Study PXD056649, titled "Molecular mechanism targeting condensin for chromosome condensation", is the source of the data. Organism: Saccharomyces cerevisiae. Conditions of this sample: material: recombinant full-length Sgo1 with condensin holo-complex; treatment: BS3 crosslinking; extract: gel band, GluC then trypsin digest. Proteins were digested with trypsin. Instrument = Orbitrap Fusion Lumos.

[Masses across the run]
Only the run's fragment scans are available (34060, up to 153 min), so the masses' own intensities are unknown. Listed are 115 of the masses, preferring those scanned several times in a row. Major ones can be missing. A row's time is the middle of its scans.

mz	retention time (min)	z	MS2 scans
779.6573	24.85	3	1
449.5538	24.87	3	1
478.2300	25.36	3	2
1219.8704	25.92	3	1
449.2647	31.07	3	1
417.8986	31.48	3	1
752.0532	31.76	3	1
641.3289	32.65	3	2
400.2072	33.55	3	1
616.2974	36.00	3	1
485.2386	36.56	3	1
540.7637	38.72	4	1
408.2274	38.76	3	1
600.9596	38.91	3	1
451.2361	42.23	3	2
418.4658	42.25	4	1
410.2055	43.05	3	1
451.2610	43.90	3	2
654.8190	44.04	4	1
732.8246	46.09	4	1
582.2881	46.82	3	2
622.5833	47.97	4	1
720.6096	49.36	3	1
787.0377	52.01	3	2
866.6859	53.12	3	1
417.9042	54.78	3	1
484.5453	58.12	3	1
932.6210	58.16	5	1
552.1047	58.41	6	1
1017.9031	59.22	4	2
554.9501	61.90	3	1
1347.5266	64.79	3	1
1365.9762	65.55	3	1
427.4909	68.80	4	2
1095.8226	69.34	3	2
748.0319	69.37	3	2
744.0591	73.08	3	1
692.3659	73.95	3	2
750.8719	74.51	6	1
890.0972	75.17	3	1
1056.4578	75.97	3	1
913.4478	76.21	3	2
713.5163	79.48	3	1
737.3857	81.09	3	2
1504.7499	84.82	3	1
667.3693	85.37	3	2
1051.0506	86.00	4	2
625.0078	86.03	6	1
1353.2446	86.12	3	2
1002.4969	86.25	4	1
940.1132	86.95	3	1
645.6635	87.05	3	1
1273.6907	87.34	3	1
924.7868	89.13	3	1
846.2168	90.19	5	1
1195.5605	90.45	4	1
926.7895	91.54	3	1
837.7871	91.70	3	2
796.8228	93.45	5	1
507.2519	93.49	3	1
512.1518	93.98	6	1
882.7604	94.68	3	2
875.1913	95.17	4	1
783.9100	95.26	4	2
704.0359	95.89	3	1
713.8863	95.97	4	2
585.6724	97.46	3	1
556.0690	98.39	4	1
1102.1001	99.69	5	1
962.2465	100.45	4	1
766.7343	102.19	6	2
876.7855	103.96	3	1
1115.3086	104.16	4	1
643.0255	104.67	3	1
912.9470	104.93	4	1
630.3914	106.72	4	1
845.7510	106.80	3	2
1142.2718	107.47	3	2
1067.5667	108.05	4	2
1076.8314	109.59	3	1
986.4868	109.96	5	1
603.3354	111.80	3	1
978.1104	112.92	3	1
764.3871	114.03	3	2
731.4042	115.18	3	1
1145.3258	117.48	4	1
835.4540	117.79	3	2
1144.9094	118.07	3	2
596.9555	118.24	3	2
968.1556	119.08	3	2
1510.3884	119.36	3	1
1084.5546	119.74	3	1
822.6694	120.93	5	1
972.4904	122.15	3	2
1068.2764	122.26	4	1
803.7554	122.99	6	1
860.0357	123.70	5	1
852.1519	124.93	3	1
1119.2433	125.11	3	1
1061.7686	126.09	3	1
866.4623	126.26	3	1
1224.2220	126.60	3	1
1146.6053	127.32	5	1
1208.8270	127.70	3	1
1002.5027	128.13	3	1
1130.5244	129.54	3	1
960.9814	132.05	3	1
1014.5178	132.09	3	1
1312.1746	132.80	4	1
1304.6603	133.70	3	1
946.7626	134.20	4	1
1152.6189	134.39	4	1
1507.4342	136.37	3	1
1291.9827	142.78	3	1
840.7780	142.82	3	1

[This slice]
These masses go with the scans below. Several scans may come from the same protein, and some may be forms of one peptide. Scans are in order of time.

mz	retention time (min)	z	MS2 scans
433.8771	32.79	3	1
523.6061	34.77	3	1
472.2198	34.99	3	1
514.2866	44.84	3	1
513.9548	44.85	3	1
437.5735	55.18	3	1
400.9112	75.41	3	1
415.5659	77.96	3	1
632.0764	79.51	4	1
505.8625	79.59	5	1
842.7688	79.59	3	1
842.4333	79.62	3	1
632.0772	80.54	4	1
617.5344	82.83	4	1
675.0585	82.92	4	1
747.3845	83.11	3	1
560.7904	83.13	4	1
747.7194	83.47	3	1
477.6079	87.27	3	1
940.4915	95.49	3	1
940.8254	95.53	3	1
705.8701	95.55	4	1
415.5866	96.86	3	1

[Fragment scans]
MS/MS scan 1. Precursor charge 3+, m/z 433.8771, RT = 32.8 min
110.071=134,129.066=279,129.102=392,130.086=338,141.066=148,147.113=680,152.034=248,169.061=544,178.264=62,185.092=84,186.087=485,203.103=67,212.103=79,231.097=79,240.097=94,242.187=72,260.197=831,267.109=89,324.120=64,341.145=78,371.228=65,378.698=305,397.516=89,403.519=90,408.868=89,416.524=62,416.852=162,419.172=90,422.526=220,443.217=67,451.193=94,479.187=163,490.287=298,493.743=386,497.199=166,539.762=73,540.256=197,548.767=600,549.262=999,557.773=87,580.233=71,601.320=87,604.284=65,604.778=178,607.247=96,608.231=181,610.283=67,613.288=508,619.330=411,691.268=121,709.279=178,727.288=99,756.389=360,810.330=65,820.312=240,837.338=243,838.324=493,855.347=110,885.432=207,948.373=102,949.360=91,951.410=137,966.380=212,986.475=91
Annotation: 147.113 y1, 260.197 y2, 490.287 y4, 619.330 y5, 756.389 y6, 378.698 y6^2+, 885.432 y7, 443.217 y7^2+, 986.475 y8, 493.743 y8^2+, 557.773 y9^2+, 186.087 b2, 810.330 b7, 129.102 y1-H2O, 130.086 y1-NH3, 242.187 y2-H2O, 371.228 y3-H2O, 601.320 y5-H2O, 548.767 y9-H2O^2+, 549.262 y9-NH3^2+, 613.288 y10-NH3^2+, 169.061 b2-NH3, 203.103 TE-CO internal, 231.097 TE internal, 267.109 EH internal, 497.199 TEHE internal, 110.071 immonium H
Hits:
#1 GQQTEHETEIK [very strong]
Protein: Structural maintenance of chromosomes protein 4 (SMC4, Q12267)

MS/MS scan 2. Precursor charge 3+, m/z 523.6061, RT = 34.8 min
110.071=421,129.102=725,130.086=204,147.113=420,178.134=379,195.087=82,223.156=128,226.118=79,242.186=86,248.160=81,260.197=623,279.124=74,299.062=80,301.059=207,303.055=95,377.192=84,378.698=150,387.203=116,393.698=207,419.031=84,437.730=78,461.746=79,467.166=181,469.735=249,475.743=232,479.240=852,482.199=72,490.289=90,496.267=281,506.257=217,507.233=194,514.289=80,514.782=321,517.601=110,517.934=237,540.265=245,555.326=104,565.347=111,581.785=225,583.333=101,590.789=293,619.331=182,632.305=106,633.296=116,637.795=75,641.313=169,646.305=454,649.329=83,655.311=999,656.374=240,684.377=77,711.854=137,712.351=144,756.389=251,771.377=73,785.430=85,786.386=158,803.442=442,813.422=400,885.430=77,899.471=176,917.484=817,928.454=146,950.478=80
Compared with scan 1, the neutral mass is about 269.19 Da heavier. Recurring here: scan 1's y1, y2, y4, y5, y6, y6^2+ and y7.
Annotation: 147.113 y1, 260.197 y2, 490.289 y4, 619.331 y5, 756.389 y6, 378.698 y6^2+, 885.430 y7, 583.333 b5, 684.377 b6, 813.422 b7, 950.478 b8, 475.743 b8^2+, 540.265 b9^2+, 590.789 b10^2+, 655.311 b11^2+, 711.854 b12^2+, 129.102 y1-H2O, 130.086 y1-NH3, 242.186 y2-H2O, 641.313 y11-H2O^2+, 581.785 b10-H2O^2+, 646.305 b11-H2O^2+, 785.430 a7, 517.601 precursor-H2O^3+, 517.934 precursor-NH3^3+, 110.071 immonium H, 712.351 b12^2+ isotope
Hits:
#1 LRGQQTEHETEIK [very strong]
Protein: Structural maintenance of chromosomes protein 4 (SMC4, Q12267)

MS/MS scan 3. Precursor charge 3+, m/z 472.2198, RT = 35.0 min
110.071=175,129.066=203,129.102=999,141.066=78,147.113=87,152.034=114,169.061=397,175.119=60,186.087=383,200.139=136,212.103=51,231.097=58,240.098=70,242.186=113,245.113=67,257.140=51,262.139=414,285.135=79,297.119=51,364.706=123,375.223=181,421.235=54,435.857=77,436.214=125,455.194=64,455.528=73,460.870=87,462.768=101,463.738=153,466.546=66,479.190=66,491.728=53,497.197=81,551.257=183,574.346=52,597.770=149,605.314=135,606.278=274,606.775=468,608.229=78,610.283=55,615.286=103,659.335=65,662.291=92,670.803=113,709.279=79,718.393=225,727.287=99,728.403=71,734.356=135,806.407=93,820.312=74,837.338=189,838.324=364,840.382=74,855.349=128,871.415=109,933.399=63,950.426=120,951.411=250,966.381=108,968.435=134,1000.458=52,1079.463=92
Compared with scan 1, this peptide measures about 115.03 Da heavier. Shared peaks include that scan's b2. Shifted by that mass: scan 1's y1 to 262.139 (y2 here), y2 to 375.223 (y3 here), y4 to 605.314 (y5 here), y5 to 734.356 (y6 here), y6 to 871.415 (y7 here).
Annotation: 262.139 y2, 375.223 y3, 605.314 y5, 734.356 y6, 871.415 y7, 436.214 y7^2+, 1000.458 y8, 551.257 y9^2+, 615.286 y10^2+, 186.087 b2, 245.113 y2-NH3, 491.728 y8-H2O^2+, 606.278 y10-H2O^2+, 606.775 y10-NH3^2+, 670.803 y11-NH3^2+, 169.061 b2-NH3, 297.119 b3-NH3, 466.546 precursor-NH3^3+, 497.197 TEHE internal, 110.071 immonium H
Hits:
#1 GQQTEHETEIKD [very strong]
Protein: Structural maintenance of chromosomes protein 4 (SMC4, Q12267)

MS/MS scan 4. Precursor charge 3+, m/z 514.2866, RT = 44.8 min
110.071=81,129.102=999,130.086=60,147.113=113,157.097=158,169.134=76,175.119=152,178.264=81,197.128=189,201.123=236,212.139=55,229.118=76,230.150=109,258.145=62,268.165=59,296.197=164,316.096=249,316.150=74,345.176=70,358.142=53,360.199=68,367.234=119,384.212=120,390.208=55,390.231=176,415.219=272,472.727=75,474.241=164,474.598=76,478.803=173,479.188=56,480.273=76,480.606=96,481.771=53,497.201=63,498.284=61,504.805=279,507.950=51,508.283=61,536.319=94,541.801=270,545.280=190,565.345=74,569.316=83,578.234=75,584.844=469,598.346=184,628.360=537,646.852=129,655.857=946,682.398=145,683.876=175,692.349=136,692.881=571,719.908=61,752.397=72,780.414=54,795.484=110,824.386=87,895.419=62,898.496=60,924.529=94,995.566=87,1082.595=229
Annotation: 147.113 y1, 569.316 y4, 682.398 y5, 795.484 y6, 924.529 y7, 995.566 y8, 498.284 y8^2+, 1082.595 y9, 541.801 y9^2+, 598.346 y10^2+, 655.857 y11^2+, 719.908 y12^2+, 480.273 y12^3+, 230.150 b2, 345.176 b3, 129.102 y1-H2O, 130.086 y1-NH3, 258.145 y2-H2O, 646.852 y11-H2O^2+, 212.139 b2-H2O, 507.950 precursor-H2O^3+, 508.283 precursor-NH3^3+, 316.150 DIS internal, 110.071 immonium H, 480.606 y12^3+ isotope
Hits:
#1 TKDISAEIIRHEK picked at isotope +1 [very strong]
Protein: Structural maintenance of chromosomes protein 4 (SMC4, Q12267) (or a close relative)

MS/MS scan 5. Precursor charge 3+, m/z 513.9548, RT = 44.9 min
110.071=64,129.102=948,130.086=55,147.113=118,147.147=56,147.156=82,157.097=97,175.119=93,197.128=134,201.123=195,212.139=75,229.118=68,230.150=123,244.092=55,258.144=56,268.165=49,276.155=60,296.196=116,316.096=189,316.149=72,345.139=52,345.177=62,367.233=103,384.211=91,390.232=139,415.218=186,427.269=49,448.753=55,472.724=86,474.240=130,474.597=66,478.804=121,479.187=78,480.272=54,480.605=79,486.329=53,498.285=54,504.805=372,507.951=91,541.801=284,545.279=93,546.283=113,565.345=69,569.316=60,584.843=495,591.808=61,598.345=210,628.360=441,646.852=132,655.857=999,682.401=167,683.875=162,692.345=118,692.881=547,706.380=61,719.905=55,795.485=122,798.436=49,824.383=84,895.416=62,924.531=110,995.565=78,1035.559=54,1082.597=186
Annotation: 147.113 y1, 276.155 y2, 569.316 y4, 682.401 y5, 795.485 y6, 924.531 y7, 995.565 y8, 498.285 y8^2+, 1082.597 y9, 541.801 y9^2+, 598.345 y10^2+, 655.857 y11^2+, 719.905 y12^2+, 480.272 y12^3+, 230.150 b2, 345.177 b3, 129.102 y1-H2O, 130.086 y1-NH3, 258.144 y2-H2O, 646.852 y11-H2O^2+, 212.139 b2-H2O, 507.951 precursor-H2O^3+, 316.149 DIS internal, 110.071 immonium H, 480.605 y12^3+ isotope
Hits:
#1 TKDISAEIIRHEK [very strong]
Protein: Structural maintenance of chromosomes protein 4 (SMC4, Q12267) (or a close relative)

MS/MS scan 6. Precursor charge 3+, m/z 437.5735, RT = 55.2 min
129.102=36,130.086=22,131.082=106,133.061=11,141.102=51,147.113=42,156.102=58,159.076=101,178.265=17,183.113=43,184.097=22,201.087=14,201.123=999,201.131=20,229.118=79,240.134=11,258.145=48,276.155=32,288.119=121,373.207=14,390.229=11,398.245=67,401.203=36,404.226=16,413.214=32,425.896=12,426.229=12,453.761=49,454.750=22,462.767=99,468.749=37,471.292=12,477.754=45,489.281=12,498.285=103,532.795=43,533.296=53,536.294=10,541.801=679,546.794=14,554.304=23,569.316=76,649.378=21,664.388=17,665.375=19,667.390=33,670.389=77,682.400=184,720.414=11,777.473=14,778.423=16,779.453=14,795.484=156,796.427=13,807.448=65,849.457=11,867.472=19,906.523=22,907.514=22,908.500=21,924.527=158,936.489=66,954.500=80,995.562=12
Compared with scan 5, this peptide measures about 229.14 Da lighter. Recurring here: scan 5's y2, y4, y5, y6, y7, y8, y8^2+ and y9^2+.
Annotation: 147.113 y1, 276.155 y2, 413.214 y3, 569.316 y4, 682.400 y5, 795.484 y6, 398.245 y6^2+, 924.527 y7, 462.767 y7^2+, 995.562 y8, 498.285 y8^2+, 541.801 y9^2+, 229.118 b2, 129.102 y1-H2O, 130.086 y1-NH3, 258.145 y2-H2O, 664.388 y5-H2O, 665.375 y5-NH3, 777.473 y6-H2O, 906.523 y7-H2O, 453.761 y7-H2O^2+, 489.281 y8-H2O^2+, 532.795 y9-H2O^2+, 201.123 a2, 131.082 SA-CO internal, 159.076 SA internal, 201.087 AE internal, 288.119 SAE internal, 401.203 ISAE internal, 536.294 IRHE internal, 533.296 y9-H2O^2+ isotope
Hits:
#1 DISAEIIRHEK [very strong]
Protein: Structural maintenance of chromosomes protein 4 (SMC4, Q12267) (or a close relative)

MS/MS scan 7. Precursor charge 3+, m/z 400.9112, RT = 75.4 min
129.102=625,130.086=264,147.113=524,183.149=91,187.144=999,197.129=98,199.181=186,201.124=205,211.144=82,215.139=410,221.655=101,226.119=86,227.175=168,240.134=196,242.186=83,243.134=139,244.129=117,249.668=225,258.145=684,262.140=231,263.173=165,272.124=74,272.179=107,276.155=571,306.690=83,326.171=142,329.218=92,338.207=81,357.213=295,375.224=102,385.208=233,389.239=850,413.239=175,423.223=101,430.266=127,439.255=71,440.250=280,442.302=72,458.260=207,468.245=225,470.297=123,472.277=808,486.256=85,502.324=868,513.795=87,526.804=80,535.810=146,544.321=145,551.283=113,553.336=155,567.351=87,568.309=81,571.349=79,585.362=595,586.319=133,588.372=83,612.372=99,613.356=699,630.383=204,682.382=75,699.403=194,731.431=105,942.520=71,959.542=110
Annotation: 147.113 y1, 276.155 y2, 389.239 y3, 502.324 y4, 630.383 y5, 731.431 y6, 959.542 y8, 544.321 y9^2+, 242.186 b2, 357.213 b3, 470.297 b4, 571.349 b5, 699.403 b6, 129.102 y1-H2O, 130.086 y1-NH3, 258.145 y2-H2O, 612.372 y5-H2O, 613.356 y5-NH3, 306.690 y5-H2O^2+, 942.520 y8-NH3, 535.810 y9-NH3^2+, 553.336 b5-H2O, 682.382 b6-NH3, 329.218 a3, 442.302 a4, 187.144 LT-CO internal, 197.129 LT-H2O internal, 199.181 LL-CO internal, 215.139 LT internal, 227.175 LL internal, 243.134 LE internal, 244.129 KD internal, 458.260 KDLT internal
Hits:
#1 IKDLTQLLEK [very strong]
Protein: Structural maintenance of chromosomes protein 4 (SMC4, Q12267)

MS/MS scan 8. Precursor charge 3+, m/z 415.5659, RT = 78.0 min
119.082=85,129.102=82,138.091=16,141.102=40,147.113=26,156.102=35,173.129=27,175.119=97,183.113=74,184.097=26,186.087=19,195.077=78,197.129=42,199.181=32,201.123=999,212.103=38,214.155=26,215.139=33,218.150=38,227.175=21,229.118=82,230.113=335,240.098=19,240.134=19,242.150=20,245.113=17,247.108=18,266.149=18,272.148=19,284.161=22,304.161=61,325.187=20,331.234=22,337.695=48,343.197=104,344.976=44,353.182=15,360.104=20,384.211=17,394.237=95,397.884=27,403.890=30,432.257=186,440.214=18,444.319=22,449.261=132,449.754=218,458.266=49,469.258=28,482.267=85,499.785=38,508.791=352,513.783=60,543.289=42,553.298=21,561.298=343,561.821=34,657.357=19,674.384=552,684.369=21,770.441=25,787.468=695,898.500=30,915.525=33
Annotation: 175.119 y1, 304.161 y2, 432.257 y3, 561.298 y4, 674.384 y5, 337.695 y5^2+, 787.468 y6, 394.237 y6^2+, 915.525 y7, 458.266 y7^2+, 508.791 y8^2+, 229.118 b2, 543.289 y4-H2O, 272.148 y4-H2O^2+, 657.357 y5-NH3, 770.441 y6-NH3, 898.500 y7-NH3, 449.261 y7-H2O^2+, 449.754 y7-NH3^2+, 499.785 y8-H2O^2+, 440.214 b4-H2O, 553.298 b5-H2O, 201.123 a2, 197.129 LT-H2O internal, 199.181 LL-CO internal, 212.103 TQ-H2O internal, 214.155 QL-CO internal, 215.139 LT internal, 227.175 LL internal, 230.113 TQ internal, 242.150 QL internal, 325.187 LTQ-H2O internal, 343.197 LTQ internal
Hits:
#1 DLTQLLEKER [very strong]
Protein: Structural maintenance of chromosomes protein 4 (SMC4, Q12267)

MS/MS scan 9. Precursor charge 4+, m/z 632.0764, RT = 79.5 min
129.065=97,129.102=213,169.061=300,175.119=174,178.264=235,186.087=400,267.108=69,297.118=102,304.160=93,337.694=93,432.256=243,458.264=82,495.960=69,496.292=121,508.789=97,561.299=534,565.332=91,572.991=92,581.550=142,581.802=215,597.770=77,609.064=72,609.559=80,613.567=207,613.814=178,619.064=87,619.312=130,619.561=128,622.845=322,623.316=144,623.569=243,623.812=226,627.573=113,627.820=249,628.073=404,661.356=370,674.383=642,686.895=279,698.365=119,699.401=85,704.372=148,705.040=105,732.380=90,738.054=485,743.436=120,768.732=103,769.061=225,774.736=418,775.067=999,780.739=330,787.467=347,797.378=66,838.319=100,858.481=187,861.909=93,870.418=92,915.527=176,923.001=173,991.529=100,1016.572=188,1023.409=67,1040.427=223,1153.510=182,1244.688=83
Relative to scan 8, the neutral mass is about 1280.60 Da heavier. The peaks in common include scan 8's y3, y4, y5, y5^2+, y6, y7, y7^2+ and y8^2+.
Annotation: 175.119 y1, 304.160 y2, 432.256 y3, 561.299 y4, 674.383 y5, 337.694 y5^2+, 787.467 y6, 915.527 y7, 458.264 y7^2+, 1016.572 y8, 508.789 y8^2+, 565.332 y9^2+, 1244.688 y10, 622.845 y10^2+, 686.895 y11^2+, 743.436 y12^2+, 495.960 y12^3+, 858.481 y14^2+, 923.001 y15^2+, 991.529 y16^2+, 661.356 y16^3+, 704.372 y17^3+, 738.054 y18^3+, 780.739 y19^3+, 186.087 b2, 1040.427 b9, 1153.510 b10, 169.061 b2-NH3, 297.118 b3-NH3, 1023.409 b9-NH3, 797.378 b14-NH3^2+, 627.573 precursor-H2O^4+, 627.820 precursor-NH3^4+, 267.108 EH internal, 496.292 y12^3+ isotope, 628.073 precursor-NH3^4+ isotope
Hits:
#1 GQQTEHETEIKDLTQLLEKER [very strong]
Protein: Structural maintenance of chromosomes protein 4 (SMC4, Q12267)

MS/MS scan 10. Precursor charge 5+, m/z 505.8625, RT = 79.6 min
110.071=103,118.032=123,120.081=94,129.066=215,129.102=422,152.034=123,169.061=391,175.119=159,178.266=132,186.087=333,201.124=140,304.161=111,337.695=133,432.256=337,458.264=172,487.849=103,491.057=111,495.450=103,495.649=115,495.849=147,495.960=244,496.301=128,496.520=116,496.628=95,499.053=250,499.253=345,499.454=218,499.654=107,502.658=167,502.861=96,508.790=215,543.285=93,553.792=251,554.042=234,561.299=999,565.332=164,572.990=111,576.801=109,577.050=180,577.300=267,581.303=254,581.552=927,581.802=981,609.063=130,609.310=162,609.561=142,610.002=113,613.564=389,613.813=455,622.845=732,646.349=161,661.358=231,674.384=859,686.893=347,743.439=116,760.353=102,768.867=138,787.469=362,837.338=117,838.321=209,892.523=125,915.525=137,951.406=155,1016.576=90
Same neutral mass as scan 9, at another charge and at about the same time. Shared peaks include that scan's y8, y8^2+, y9^2+, y10^2+, y11^2+, y12^2+, y12^3+ and y16^3+.
Annotation: 175.119 y1, 304.161 y2, 432.256 y3, 561.299 y4, 674.384 y5, 337.695 y5^2+, 787.469 y6, 915.525 y7, 458.264 y7^2+, 1016.576 y8, 508.790 y8^2+, 565.332 y9^2+, 622.845 y10^2+, 686.893 y11^2+, 743.439 y12^2+, 495.960 y12^3+, 661.358 y16^3+, 186.087 b2, 543.285 y4-H2O, 169.061 b2-NH3, 110.071 immonium H
Hits:
#1 GQQTEHETEIKDLTQLLEKER [very strong]
Protein: Structural maintenance of chromosomes protein 4 (SMC4, Q12267)

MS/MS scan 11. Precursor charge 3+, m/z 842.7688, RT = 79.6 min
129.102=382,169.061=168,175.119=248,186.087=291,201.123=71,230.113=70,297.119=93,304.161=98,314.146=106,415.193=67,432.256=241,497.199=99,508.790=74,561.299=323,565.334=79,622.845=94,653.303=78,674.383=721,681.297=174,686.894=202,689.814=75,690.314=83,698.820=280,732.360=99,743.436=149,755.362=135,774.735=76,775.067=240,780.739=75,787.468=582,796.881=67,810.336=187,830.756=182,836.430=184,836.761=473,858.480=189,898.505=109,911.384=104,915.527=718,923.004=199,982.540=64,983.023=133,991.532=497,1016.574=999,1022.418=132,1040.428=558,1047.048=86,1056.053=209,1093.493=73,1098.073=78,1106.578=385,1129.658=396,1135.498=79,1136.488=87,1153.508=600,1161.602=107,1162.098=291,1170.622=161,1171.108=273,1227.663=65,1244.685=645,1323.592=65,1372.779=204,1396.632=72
Annotation: 175.119 y1, 304.161 y2, 432.256 y3, 561.299 y4, 674.383 y5, 787.468 y6, 915.527 y7, 1016.574 y8, 508.790 y8^2+, 1129.658 y9, 565.334 y9^2+, 1244.685 y10, 622.845 y10^2+, 1372.779 y11, 686.894 y11^2+, 743.436 y12^2+, 858.480 y14^2+, 923.004 y15^2+, 991.532 y16^2+, 1056.053 y17^2+, 1106.578 y18^2+, 780.739 y19^3+, 186.087 b2, 314.146 b3, 415.193 b4, 681.297 b6, 810.336 b7, 911.384 b8, 1040.428 b9, 1153.508 b10, 1396.632 b12, 698.820 b12^2+, 755.362 b13^2+, 898.505 y7-NH3, 1227.663 y10-NH3, 983.023 y16-NH3^2+, 1047.048 y17-H2O^2+, 1098.073 y18-NH3^2+, 1161.602 y19-H2O^2+, 1162.098 y19-NH3^2+, 169.061 b2-NH3, 297.119 b3-NH3, 1022.418 b9-H2O, 1135.498 b10-H2O, 1136.488 b10-NH3, 689.814 b12-H2O^2+, 690.314 b12-NH3^2+, 796.881 b14-H2O^2+, 653.303 a6, 836.430 precursor-H2O^3+, 836.761 precursor-NH3^3+, 230.113 QT internal, 497.199 TEHE internal
Hits:
#1 GQQTEHETEIKDLTQLLEKER picked at isotope +1 [very strong]
Protein: Structural maintenance of chromosomes protein 4 (SMC4, Q12267)

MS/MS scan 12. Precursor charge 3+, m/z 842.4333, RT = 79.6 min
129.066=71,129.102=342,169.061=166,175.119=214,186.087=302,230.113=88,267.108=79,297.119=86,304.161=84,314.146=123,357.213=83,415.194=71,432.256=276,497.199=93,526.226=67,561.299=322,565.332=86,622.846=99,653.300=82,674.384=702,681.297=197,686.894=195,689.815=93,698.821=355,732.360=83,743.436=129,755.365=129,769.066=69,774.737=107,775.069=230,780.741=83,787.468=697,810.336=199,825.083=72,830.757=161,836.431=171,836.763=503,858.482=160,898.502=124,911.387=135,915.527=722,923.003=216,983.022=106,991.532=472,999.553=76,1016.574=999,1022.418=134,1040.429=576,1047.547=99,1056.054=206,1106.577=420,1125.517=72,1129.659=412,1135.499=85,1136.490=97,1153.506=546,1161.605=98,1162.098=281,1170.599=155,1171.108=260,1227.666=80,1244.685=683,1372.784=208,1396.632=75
The same neutral mass as scan 9, in a different charge state and at about the same time. Recurring here: that scan's y10, y10^2+, y11^2+, y12^2+, y14^2+, y15^2+, y16^2+ and y19^3+.
Annotation: 175.119 y1, 304.161 y2, 432.256 y3, 561.299 y4, 674.384 y5, 787.468 y6, 915.527 y7, 1016.574 y8, 1129.659 y9, 565.332 y9^2+, 1244.685 y10, 622.846 y10^2+, 1372.784 y11, 686.894 y11^2+, 743.436 y12^2+, 858.482 y14^2+, 923.003 y15^2+, 991.532 y16^2+, 1056.054 y17^2+, 1106.577 y18^2+, 1170.599 y19^2+, 780.741 y19^3+, 186.087 b2, 314.146 b3, 415.194 b4, 681.297 b6, 810.336 b7, 911.387 b8, 1040.429 b9, 1153.506 b10, 1396.632 b12, 698.821 b12^2+, 755.365 b13^2+, 898.502 y7-NH3, 999.553 y8-NH3, 1227.666 y10-NH3, 983.022 y16-NH3^2+, 1047.547 y17-NH3^2+, 1161.605 y19-H2O^2+, 1162.098 y19-NH3^2+, 169.061 b2-NH3, 297.119 b3-NH3, 526.226 b5-H2O, 1022.418 b9-H2O, 1135.499 b10-H2O, 1136.490 b10-NH3, 689.815 b12-H2O^2+, 653.300 a6, 1125.517 a10, 836.431 precursor-H2O^3+, 836.763 precursor-NH3^3+, 230.113 QT internal, 267.108 EH internal, 357.213 IKD internal, 497.199 TEHE internal, 1171.108 y19^2+ isotope
Hits:
#1 GQQTEHETEIKDLTQLLEKER [very strong]
Protein: Structural maintenance of chromosomes protein 4 (SMC4, Q12267)

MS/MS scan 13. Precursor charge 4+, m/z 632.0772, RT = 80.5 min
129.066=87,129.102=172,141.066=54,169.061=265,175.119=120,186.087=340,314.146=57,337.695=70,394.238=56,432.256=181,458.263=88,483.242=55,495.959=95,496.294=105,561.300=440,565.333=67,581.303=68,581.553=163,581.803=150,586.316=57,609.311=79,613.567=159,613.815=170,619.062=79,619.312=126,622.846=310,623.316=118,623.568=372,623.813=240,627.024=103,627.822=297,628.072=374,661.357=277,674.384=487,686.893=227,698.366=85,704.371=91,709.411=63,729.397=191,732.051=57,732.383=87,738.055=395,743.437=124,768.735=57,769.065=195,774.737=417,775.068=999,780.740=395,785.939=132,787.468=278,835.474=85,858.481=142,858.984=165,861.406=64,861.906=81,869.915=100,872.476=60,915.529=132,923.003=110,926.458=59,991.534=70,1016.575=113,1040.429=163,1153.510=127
Same neutral mass as scan 12, at another charge. Recurring here: that scan's y9^2+, y10^2+, y11^2+, y12^2+, y14^2+, y15^2+, y16^2+ and y19^3+.
Annotation: 175.119 y1, 432.256 y3, 561.300 y4, 674.384 y5, 337.695 y5^2+, 787.468 y6, 394.238 y6^2+, 915.529 y7, 458.263 y7^2+, 1016.575 y8, 565.333 y9^2+, 622.846 y10^2+, 686.893 y11^2+, 743.437 y12^2+, 495.959 y12^3+, 858.481 y14^2+, 923.003 y15^2+, 991.534 y16^2+, 661.357 y16^3+, 704.371 y17^3+, 738.055 y18^3+, 780.740 y19^3+, 186.087 b2, 314.146 b3, 1040.429 b9, 1153.510 b10, 869.915 b15^2+, 926.458 b16^2+, 169.061 b2-NH3, 861.406 b15-NH3^2+, 627.822 precursor-NH3^4+, 496.294 y12^3+ isotope, 628.072 precursor-NH3^4+ isotope, 858.984 y14^2+ isotope, 861.906 b15-NH3^2+ isotope
Hits:
#1 GQQTEHETEIKDLTQLLEKER [very strong]
Protein: Structural maintenance of chromosomes protein 4 (SMC4, Q12267)

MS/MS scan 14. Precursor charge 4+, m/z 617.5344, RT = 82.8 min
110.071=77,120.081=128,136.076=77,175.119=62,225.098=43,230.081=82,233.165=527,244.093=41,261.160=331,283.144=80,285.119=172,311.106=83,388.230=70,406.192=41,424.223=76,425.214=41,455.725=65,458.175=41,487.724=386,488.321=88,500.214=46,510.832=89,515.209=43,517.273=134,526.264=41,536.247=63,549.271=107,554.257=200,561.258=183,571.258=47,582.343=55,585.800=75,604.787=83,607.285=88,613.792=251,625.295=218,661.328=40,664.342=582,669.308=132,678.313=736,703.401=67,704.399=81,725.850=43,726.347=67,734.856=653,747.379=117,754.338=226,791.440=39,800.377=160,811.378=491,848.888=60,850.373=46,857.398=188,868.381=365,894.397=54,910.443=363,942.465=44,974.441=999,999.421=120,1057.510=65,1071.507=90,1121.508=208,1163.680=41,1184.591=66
Annotation: 285.119 y2, 515.209 y4, 549.271 y9^2+, 613.792 y10^2+, 678.313 y11^2+, 734.856 y12^2+, 800.377 y13^2+, 857.398 y14^2+, 225.098 b2, 425.214 b4, 554.257 b5, 625.295 b6, 754.338 b7, 868.381 b8, 999.421 b9, 500.214 b9^2+, 604.787 y10-H2O^2+, 669.308 y11-H2O^2+, 725.850 y12-H2O^2+, 726.347 y12-NH3^2+, 536.247 b5-H2O, 607.285 b6-H2O, 850.373 b8-H2O, 526.264 a5, 244.093 EN internal, 110.071 immonium H
Hits:
#1 HSISEAENMLEELRGQQTEHE [very strong]
Protein: Structural maintenance of chromosomes protein 4 (SMC4, Q12267)

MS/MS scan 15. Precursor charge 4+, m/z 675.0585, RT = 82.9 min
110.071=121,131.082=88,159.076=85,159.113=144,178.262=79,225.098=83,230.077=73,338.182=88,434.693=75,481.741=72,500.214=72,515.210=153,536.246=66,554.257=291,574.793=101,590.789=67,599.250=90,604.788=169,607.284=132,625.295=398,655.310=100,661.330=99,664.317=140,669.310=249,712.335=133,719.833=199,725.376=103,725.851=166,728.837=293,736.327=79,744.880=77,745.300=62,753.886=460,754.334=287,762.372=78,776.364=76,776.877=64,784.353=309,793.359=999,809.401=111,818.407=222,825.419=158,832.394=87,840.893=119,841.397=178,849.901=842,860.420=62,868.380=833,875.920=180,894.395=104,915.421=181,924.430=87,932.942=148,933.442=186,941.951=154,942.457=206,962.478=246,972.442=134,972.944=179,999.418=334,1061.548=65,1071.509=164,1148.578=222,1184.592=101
Against scan 14, this peptide measures about 230.10 Da heavier. Shared peaks include scan 14's b2, b5, b6, b7, b8, b9 and b9^2+. Shifted by that mass, divided by the ion's charge: scan 14's y2 to 515.210 (y4 here), y4 to 745.300 (y6 here), y9^2+ to 664.317 (y11^2+ here), y10^2+ to 728.837 (y12^2+ here), y11^2+ to 793.359 (y13^2+ here).
Annotation: 515.210 y4, 745.300 y6, 664.317 y11^2+, 728.837 y12^2+, 793.359 y13^2+, 849.901 y14^2+, 915.421 y15^2+, 972.442 y16^2+, 225.098 b2, 338.182 b3, 554.257 b5, 625.295 b6, 754.334 b7, 868.380 b8, 434.693 b8^2+, 999.418 b9, 500.214 b9^2+, 655.310 y11-H2O^2+, 719.833 y12-H2O^2+, 784.353 y13-H2O^2+, 840.893 y14-H2O^2+, 536.246 b5-H2O, 607.284 b6-H2O, 736.327 b7-H2O, 110.071 immonium H, 841.397 y14-H2O^2+ isotope, 972.944 y16^2+ isotope
Hits:
#1 HSISEAENMLEELRGQQTEHETE [very strong]
Protein: Structural maintenance of chromosomes protein 4 (SMC4, Q12267)

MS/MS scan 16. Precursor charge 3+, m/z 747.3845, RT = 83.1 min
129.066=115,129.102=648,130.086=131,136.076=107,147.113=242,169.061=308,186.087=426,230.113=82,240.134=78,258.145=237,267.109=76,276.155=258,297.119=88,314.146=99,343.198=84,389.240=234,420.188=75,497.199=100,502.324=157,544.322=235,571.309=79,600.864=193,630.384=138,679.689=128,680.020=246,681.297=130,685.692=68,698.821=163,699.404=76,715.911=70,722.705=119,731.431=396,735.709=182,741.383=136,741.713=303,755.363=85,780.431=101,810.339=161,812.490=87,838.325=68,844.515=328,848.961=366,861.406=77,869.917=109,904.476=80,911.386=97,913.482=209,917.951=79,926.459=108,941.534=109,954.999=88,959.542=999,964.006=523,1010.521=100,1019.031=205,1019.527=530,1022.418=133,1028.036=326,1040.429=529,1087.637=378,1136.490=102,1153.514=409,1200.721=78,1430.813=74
Compared with scan 10, this peptide measures about 285.14 Da lighter. The peaks in common include that scan's b2. Moved by the same mass: scan 10's y3 to 147.113 (y1 here), y4 to 276.155 (y2 here), y5 to 389.240 (y3 here), y6 to 502.324 (y4 here), y7 to 630.384 (y5 here).
Annotation: 147.113 y1, 276.155 y2, 389.240 y3, 502.324 y4, 630.384 y5, 731.431 y6, 844.515 y7, 959.542 y8, 1087.637 y9, 544.322 y9^2+, 1200.721 y10, 600.864 y10^2+, 1430.813 y12, 715.911 y12^2+, 780.431 y13^2+, 848.961 y14^2+, 913.482 y15^2+, 964.006 y16^2+, 1028.036 y17^2+, 685.692 y17^3+, 186.087 b2, 314.146 b3, 681.297 b6, 810.339 b7, 911.386 b8, 1040.429 b9, 1153.514 b10, 698.821 b12^2+, 755.363 b13^2+, 869.917 b15^2+, 926.459 b16^2+, 129.102 y1-H2O, 130.086 y1-NH3, 258.145 y2-H2O, 941.534 y8-H2O, 904.476 y15-H2O^2+, 954.999 y16-H2O^2+, 1019.031 y17-H2O^2+, 1019.527 y17-NH3^2+, 169.061 b2-NH3, 297.119 b3-NH3, 1022.418 b9-H2O, 1136.490 b10-NH3, 861.406 b15-NH3^2+, 917.951 b16-NH3^2+, 741.383 precursor-H2O^3+, 741.713 precursor-NH3^3+, 230.113 QT internal, 267.109 EH internal, 343.198 LTQ internal, 497.199 TEHE internal
Hits:
#1 GQQTEHETEIKDLTQLLEK [very strong]
Protein: Structural maintenance of chromosomes protein 4 (SMC4, Q12267)

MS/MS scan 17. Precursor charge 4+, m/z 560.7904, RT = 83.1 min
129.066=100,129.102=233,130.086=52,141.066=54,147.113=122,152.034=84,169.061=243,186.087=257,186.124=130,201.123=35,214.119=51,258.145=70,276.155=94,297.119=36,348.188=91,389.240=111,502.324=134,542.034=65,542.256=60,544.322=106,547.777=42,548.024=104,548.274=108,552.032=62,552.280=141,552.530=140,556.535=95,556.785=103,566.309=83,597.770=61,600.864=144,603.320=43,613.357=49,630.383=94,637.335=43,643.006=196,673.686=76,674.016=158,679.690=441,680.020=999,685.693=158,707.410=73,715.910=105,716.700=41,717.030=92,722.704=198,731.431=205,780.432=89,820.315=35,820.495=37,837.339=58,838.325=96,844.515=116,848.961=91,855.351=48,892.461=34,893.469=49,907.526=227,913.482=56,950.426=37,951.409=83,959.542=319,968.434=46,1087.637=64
The same neutral mass as scan 16, at another charge and at about the same time. Shared peaks include scan 16's y9, y9^2+, y10^2+, y12^2+, y13^2+, y14^2+, y15^2+ and y17^3+.
Annotation: 147.113 y1, 276.155 y2, 389.240 y3, 502.324 y4, 630.383 y5, 731.431 y6, 844.515 y7, 959.542 y8, 1087.637 y9, 544.322 y9^2+, 600.864 y10^2+, 715.910 y12^2+, 780.432 y13^2+, 848.961 y14^2+, 566.309 y14^3+, 913.482 y15^2+, 643.006 y16^3+, 685.693 y17^3+, 186.087 b2, 129.102 y1-H2O, 130.086 y1-NH3, 258.145 y2-H2O, 613.357 y5-NH3, 169.061 b2-NH3, 297.119 b3-NH3, 556.535 precursor-NH3^4+, 556.785 precursor-NH3^4+ isotope
Hits:
#1 GQQTEHETEIKDLTQLLEK [very strong]
Protein: Structural maintenance of chromosomes protein 4 (SMC4, Q12267)

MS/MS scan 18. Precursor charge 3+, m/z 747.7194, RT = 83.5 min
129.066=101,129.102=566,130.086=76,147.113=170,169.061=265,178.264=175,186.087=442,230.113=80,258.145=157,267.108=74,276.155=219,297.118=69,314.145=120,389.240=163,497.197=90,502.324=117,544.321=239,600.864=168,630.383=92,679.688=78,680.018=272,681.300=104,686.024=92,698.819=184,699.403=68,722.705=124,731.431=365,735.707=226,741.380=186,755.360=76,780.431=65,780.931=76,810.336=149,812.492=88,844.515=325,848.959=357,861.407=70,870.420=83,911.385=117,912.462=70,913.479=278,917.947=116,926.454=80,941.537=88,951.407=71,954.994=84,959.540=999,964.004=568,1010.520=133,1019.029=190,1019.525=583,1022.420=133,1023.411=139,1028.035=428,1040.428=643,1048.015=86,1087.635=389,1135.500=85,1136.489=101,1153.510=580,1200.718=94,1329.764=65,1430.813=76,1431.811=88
Annotation: 147.113 y1, 276.155 y2, 389.240 y3, 502.324 y4, 630.383 y5, 731.431 y6, 844.515 y7, 959.540 y8, 1087.635 y9, 544.321 y9^2+, 1200.718 y10, 600.864 y10^2+, 1329.764 y11, 1430.813 y12, 780.431 y13^2+, 848.959 y14^2+, 913.479 y15^2+, 964.004 y16^2+, 1028.035 y17^2+, 186.087 b2, 314.145 b3, 681.300 b6, 810.336 b7, 911.385 b8, 1040.428 b9, 1153.510 b10, 698.819 b12^2+, 755.360 b13^2+, 926.454 b16^2+, 129.102 y1-H2O, 130.086 y1-NH3, 258.145 y2-H2O, 941.537 y8-H2O, 954.994 y16-H2O^2+, 1019.029 y17-H2O^2+, 1019.525 y17-NH3^2+, 169.061 b2-NH3, 297.118 b3-NH3, 1022.420 b9-H2O, 1135.500 b10-H2O, 1136.489 b10-NH3, 861.407 b15-NH3^2+, 917.947 b16-NH3^2+, 741.380 precursor-H2O^3+, 230.113 QT internal, 267.108 EH internal, 497.197 TEHE internal, 780.931 y13^2+ isotope, 1431.811 y12 isotope
Hits:
#1 GQQTEHETEIKDLTQLLEK picked at isotope +1 [very strong]
Protein: Structural maintenance of chromosomes protein 4 (SMC4, Q12267)

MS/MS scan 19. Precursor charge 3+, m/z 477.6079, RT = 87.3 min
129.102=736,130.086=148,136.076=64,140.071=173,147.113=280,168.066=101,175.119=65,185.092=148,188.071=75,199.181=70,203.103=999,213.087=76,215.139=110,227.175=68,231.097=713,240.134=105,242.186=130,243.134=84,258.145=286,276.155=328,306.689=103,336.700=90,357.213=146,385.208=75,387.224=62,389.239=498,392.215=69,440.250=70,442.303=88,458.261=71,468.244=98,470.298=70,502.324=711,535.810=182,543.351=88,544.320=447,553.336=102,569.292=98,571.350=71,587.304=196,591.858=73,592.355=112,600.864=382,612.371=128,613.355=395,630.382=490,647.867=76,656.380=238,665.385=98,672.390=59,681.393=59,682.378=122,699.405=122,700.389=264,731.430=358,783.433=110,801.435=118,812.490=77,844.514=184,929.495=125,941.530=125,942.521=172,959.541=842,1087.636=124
Relative to scan 7, the neutral mass is about 230.09 Da heavier. The peaks in common include that scan's y1, y2, y3, y4, y5, y6, y8 and y9^2+. Moved by the same mass: scan 7's b3 to 587.304 (b5 here), b4 to 700.389 (b6 here), b5 to 801.435 (b7 here), b6 to 929.495 (b8 here).
Annotation: 147.113 y1, 276.155 y2, 389.239 y3, 502.324 y4, 630.382 y5, 731.430 y6, 844.514 y7, 959.541 y8, 1087.636 y9, 544.320 y9^2+, 600.864 y10^2+, 665.385 y11^2+, 231.097 b2, 587.304 b5, 700.389 b6, 801.435 b7, 929.495 b8, 129.102 y1-H2O, 130.086 y1-NH3, 258.145 y2-H2O, 612.371 y5-H2O, 613.355 y5-NH3, 306.689 y5-H2O^2+, 357.213 y6-H2O^2+, 941.530 y8-H2O, 942.521 y8-NH3, 535.810 y9-NH3^2+, 591.858 y10-H2O^2+, 592.355 y10-NH3^2+, 656.380 y11-H2O^2+, 213.087 b2-H2O, 569.292 b5-H2O, 682.378 b6-H2O, 392.215 b7-H2O^2+, 203.103 a2, 672.390 a6, 199.181 LL-CO internal, 215.139 LT internal, 227.175 LL internal, 242.186 IK internal, 243.134 EI internal, 458.261 KDLT internal, 470.298 IKDL internal
Hits:
#1 TEIKDLTQLLEK [very strong]
Protein: Structural maintenance of chromosomes protein 4 (SMC4, Q12267)

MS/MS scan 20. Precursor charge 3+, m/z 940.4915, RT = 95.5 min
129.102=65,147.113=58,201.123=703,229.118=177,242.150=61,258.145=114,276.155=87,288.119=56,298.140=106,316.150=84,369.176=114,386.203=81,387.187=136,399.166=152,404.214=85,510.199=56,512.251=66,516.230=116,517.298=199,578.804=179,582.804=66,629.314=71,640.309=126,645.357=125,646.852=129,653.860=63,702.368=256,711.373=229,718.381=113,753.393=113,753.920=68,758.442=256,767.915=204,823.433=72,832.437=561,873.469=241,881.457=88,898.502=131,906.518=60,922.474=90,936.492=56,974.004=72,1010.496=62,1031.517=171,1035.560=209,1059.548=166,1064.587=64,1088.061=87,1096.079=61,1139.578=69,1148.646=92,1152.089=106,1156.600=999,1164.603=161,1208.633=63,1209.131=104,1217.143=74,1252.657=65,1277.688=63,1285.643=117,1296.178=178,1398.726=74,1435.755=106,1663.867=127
Against scan 6, this peptide measures about 1508.75 Da heavier. Recurring here: scan 6's b2, y1 and y2. Moved by the same mass, divided by the ion's charge: scan 6's y7^2+ to 1217.143 (y19^2+ here), y8^2+ to 1252.657 (y20^2+ here), y9^2+ to 1296.178 (y21^2+ here).
Annotation: 147.113 y1, 276.155 y2, 404.214 y3, 517.298 y4, 645.357 y5, 758.442 y6, 873.469 y7, 1059.548 y8, 1156.600 y9, 578.804 y9^2+, 1285.643 y10, 1398.726 y11, 1096.079 y17^2+, 1217.143 y19^2+, 1252.657 y20^2+, 1296.178 y21^2+, 229.118 b2, 316.150 b3, 387.187 b4, 516.230 b5, 629.314 b6, 898.502 b8, 1035.560 b9, 1164.603 b10, 582.804 b10^2+, 646.852 b11^2+, 711.373 b12^2+, 767.915 b13^2+, 1663.867 b14, 832.437 b14^2+, 974.004 b16^2+, 1031.517 b17^2+, 1088.061 b18^2+, 1152.089 b19^2+, 1208.633 b20^2+, 129.102 y1-H2O, 258.145 y2-H2O, 386.203 y3-H2O, 1139.578 y9-NH3, 298.140 b3-H2O, 369.176 b4-H2O, 702.368 b12-H2O^2+, 823.433 b14-H2O^2+, 201.123 a2, 242.150 LQ internal, 288.119 SAE internal, 399.166 PWD internal, 512.251 PWDL internal, 640.309 PWDLQ internal, 753.393 PWDLQL internal, 1209.131 b20^2+ isotope
Hits:
#1 DISAEIIRHEKELEPWDLQLQEK [very strong]
Protein: Structural maintenance of chromosomes protein 4 (SMC4, Q12267) (or a close relative)

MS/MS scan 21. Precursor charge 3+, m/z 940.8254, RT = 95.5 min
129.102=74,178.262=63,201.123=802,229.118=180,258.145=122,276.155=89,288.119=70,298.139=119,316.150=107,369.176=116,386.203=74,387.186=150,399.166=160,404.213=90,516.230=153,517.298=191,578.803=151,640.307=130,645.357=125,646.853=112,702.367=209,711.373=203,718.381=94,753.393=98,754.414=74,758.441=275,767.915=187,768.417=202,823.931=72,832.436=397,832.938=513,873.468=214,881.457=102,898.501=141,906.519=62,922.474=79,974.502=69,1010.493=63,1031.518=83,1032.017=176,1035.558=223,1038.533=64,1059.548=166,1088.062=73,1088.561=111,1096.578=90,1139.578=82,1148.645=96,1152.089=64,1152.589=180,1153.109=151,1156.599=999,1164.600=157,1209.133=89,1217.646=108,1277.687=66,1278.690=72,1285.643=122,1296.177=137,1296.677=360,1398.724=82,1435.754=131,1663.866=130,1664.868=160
Annotation: 276.155 y2, 404.213 y3, 517.298 y4, 645.357 y5, 758.441 y6, 873.468 y7, 1059.548 y8, 1156.599 y9, 578.803 y9^2+, 1285.643 y10, 1398.724 y11, 1296.177 y21^2+, 229.118 b2, 316.150 b3, 387.186 b4, 516.230 b5, 898.501 b8, 1035.558 b9, 1164.600 b10, 646.853 b11^2+, 711.373 b12^2+, 767.915 b13^2+, 1663.866 b14, 832.436 b14^2+, 1031.518 b17^2+, 1088.062 b18^2+, 1152.089 b19^2+, 129.102 y1-H2O, 258.145 y2-H2O, 386.203 y3-H2O, 1139.578 y9-NH3, 298.139 b3-H2O, 369.176 b4-H2O, 702.367 b12-H2O^2+, 823.931 b14-NH3^2+, 201.123 a2, 288.119 SAE internal, 399.166 PWD internal, 640.307 PWDLQ internal, 753.393 PWDLQL internal, 768.417 b13^2+ isotope, 832.938 b14^2+ isotope, 1032.017 b17^2+ isotope, 1088.561 b18^2+ isotope, 1152.589 b19^2+ isotope, 1296.677 y21^2+ isotope, 1664.868 b14 isotope
Hits:
#1 DISAEIIRHEKELEPWDLQLQEK picked at isotope +1 [very strong]
Protein: Structural maintenance of chromosomes protein 4 (SMC4, Q12267) (or a close relative)

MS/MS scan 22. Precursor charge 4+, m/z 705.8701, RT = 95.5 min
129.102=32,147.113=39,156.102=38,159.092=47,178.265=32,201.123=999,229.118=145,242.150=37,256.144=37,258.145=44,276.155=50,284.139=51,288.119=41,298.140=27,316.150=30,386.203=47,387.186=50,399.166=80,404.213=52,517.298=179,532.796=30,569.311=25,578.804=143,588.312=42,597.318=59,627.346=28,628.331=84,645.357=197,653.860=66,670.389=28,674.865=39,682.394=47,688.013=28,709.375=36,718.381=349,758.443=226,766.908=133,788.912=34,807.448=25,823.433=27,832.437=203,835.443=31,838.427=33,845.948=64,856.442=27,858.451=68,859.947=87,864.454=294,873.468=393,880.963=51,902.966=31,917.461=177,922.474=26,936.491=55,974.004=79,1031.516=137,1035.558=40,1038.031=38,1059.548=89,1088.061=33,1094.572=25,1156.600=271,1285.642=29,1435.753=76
Annotation: 147.113 y1, 276.155 y2, 404.213 y3, 517.298 y4, 645.357 y5, 758.443 y6, 873.468 y7, 1059.548 y8, 1156.600 y9, 578.804 y9^2+, 1285.642 y10, 835.443 y20^3+, 864.454 y21^3+, 229.118 b2, 316.150 b3, 387.186 b4, 1035.558 b9, 832.437 b14^2+, 880.963 b15^2+, 974.004 b16^2+, 1031.516 b17^2+, 688.013 b17^3+, 1088.061 b18^2+, 129.102 y1-H2O, 258.145 y2-H2O, 386.203 y3-H2O, 627.346 y5-H2O, 628.331 y5-NH3, 856.442 y7-NH3, 298.140 b3-H2O, 823.433 b14-H2O^2+, 201.123 a2, 242.150 LQ internal, 256.144 PW-CO internal, 284.139 PW internal, 288.119 SAE internal, 399.166 PWD internal, 159.092 immonium W
Hits:
#1 DISAEIIRHEKELEPWDLQLQEK picked at isotope +1 [very strong]
Protein: Structural maintenance of chromosomes protein 4 (SMC4, Q12267) (or a close relative)

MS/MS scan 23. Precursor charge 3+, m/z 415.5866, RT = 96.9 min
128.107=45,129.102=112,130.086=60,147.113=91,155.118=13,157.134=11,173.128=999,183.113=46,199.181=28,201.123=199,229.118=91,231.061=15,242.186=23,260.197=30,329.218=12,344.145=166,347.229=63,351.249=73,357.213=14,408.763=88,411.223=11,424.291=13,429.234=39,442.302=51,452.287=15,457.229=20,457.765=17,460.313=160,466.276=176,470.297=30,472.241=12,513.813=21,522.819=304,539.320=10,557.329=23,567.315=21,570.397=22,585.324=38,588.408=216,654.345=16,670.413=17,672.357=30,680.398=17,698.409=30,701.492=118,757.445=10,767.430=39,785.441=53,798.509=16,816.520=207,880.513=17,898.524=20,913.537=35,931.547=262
Annotation: 147.113 y1, 260.197 y2, 347.229 y3, 460.313 y4, 588.408 y5, 701.492 y6, 351.249 y6^2+, 816.520 y7, 408.763 y7^2+, 931.547 y8, 466.276 y8^2+, 522.819 y9^2+, 201.123 b2, 429.234 b4, 785.441 b7, 898.524 b8, 129.102 y1-H2O, 130.086 y1-NH3, 242.186 y2-H2O, 329.218 y3-H2O, 442.302 y4-H2O, 570.397 y5-H2O, 798.509 y7-H2O, 913.537 y8-H2O, 457.765 y8-NH3^2+, 513.813 y9-H2O^2+, 183.113 b2-H2O, 411.223 b4-H2O, 767.430 b7-H2O, 880.513 b8-H2O, 173.128 a2, 757.445 a7, 229.118 LD internal, 231.061 DD internal, 344.145 LDD internal, 357.213 DIK internal, 457.229 ILDD internal, 470.297 DIKL internal, 472.241 DDIK internal
Hits:
#1 SILDDIKLSLK [very strong]
Protein: Structural maintenance of chromosomes protein 4 (SMC4, Q12267)

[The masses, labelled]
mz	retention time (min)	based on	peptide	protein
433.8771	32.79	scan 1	GQQTEHETEIK	SMC4
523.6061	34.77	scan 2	LRGQQTEHETEIK	SMC4
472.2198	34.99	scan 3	GQQTEHETEIKD	SMC4
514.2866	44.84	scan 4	TKDISAEIIRHEK picked at isotope +1	SMC4 (or a close relative)
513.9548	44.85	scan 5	TKDISAEIIRHEK	SMC4 (or a close relative)
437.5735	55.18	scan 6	DISAEIIRHEK	SMC4 (or a close relative)
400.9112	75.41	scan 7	IKDLTQLLEK	SMC4
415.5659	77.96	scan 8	DLTQLLEKER	SMC4
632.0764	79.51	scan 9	GQQTEHETEIKDLTQLLEKER	SMC4
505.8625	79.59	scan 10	GQQTEHETEIKDLTQLLEKER	SMC4
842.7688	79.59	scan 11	GQQTEHETEIKDLTQLLEKER picked at isotope +1	SMC4
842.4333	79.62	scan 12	GQQTEHETEIKDLTQLLEKER	SMC4
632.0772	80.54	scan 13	GQQTEHETEIKDLTQLLEKER	SMC4
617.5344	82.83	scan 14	HSISEAENMLEELRGQQTEHE	SMC4
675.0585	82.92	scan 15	HSISEAENMLEELRGQQTEHETE	SMC4
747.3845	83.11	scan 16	GQQTEHETEIKDLTQLLEK	SMC4
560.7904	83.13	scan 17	GQQTEHETEIKDLTQLLEK	SMC4
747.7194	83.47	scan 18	GQQTEHETEIKDLTQLLEK picked at isotope +1	SMC4
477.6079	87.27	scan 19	TEIKDLTQLLEK	SMC4
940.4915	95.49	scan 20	DISAEIIRHEKELEPWDLQLQEK	SMC4 (or a close relative)
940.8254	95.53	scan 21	DISAEIIRHEKELEPWDLQLQEK picked at isotope +1	SMC4 (or a close relative)
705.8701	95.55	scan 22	DISAEIIRHEKELEPWDLQLQEK picked at isotope +1	SMC4 (or a close relative)
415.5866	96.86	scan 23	SILDDIKLSLK	SMC4

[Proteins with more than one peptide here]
- Scans 1, 2, 3, 4, 5, 6, 7, 8, 9, 10, 11, 12, 13, 14, 15, 16, 17, 18, 19, 20, 21, 22 and 23: 14 peptides of Structural maintenance of chromosomes protein 4 (SMC4, Q12267). These scans cover residues 496-541 and 544-568 of its 1418 residues. 3 of the peptides could also come from a close relative.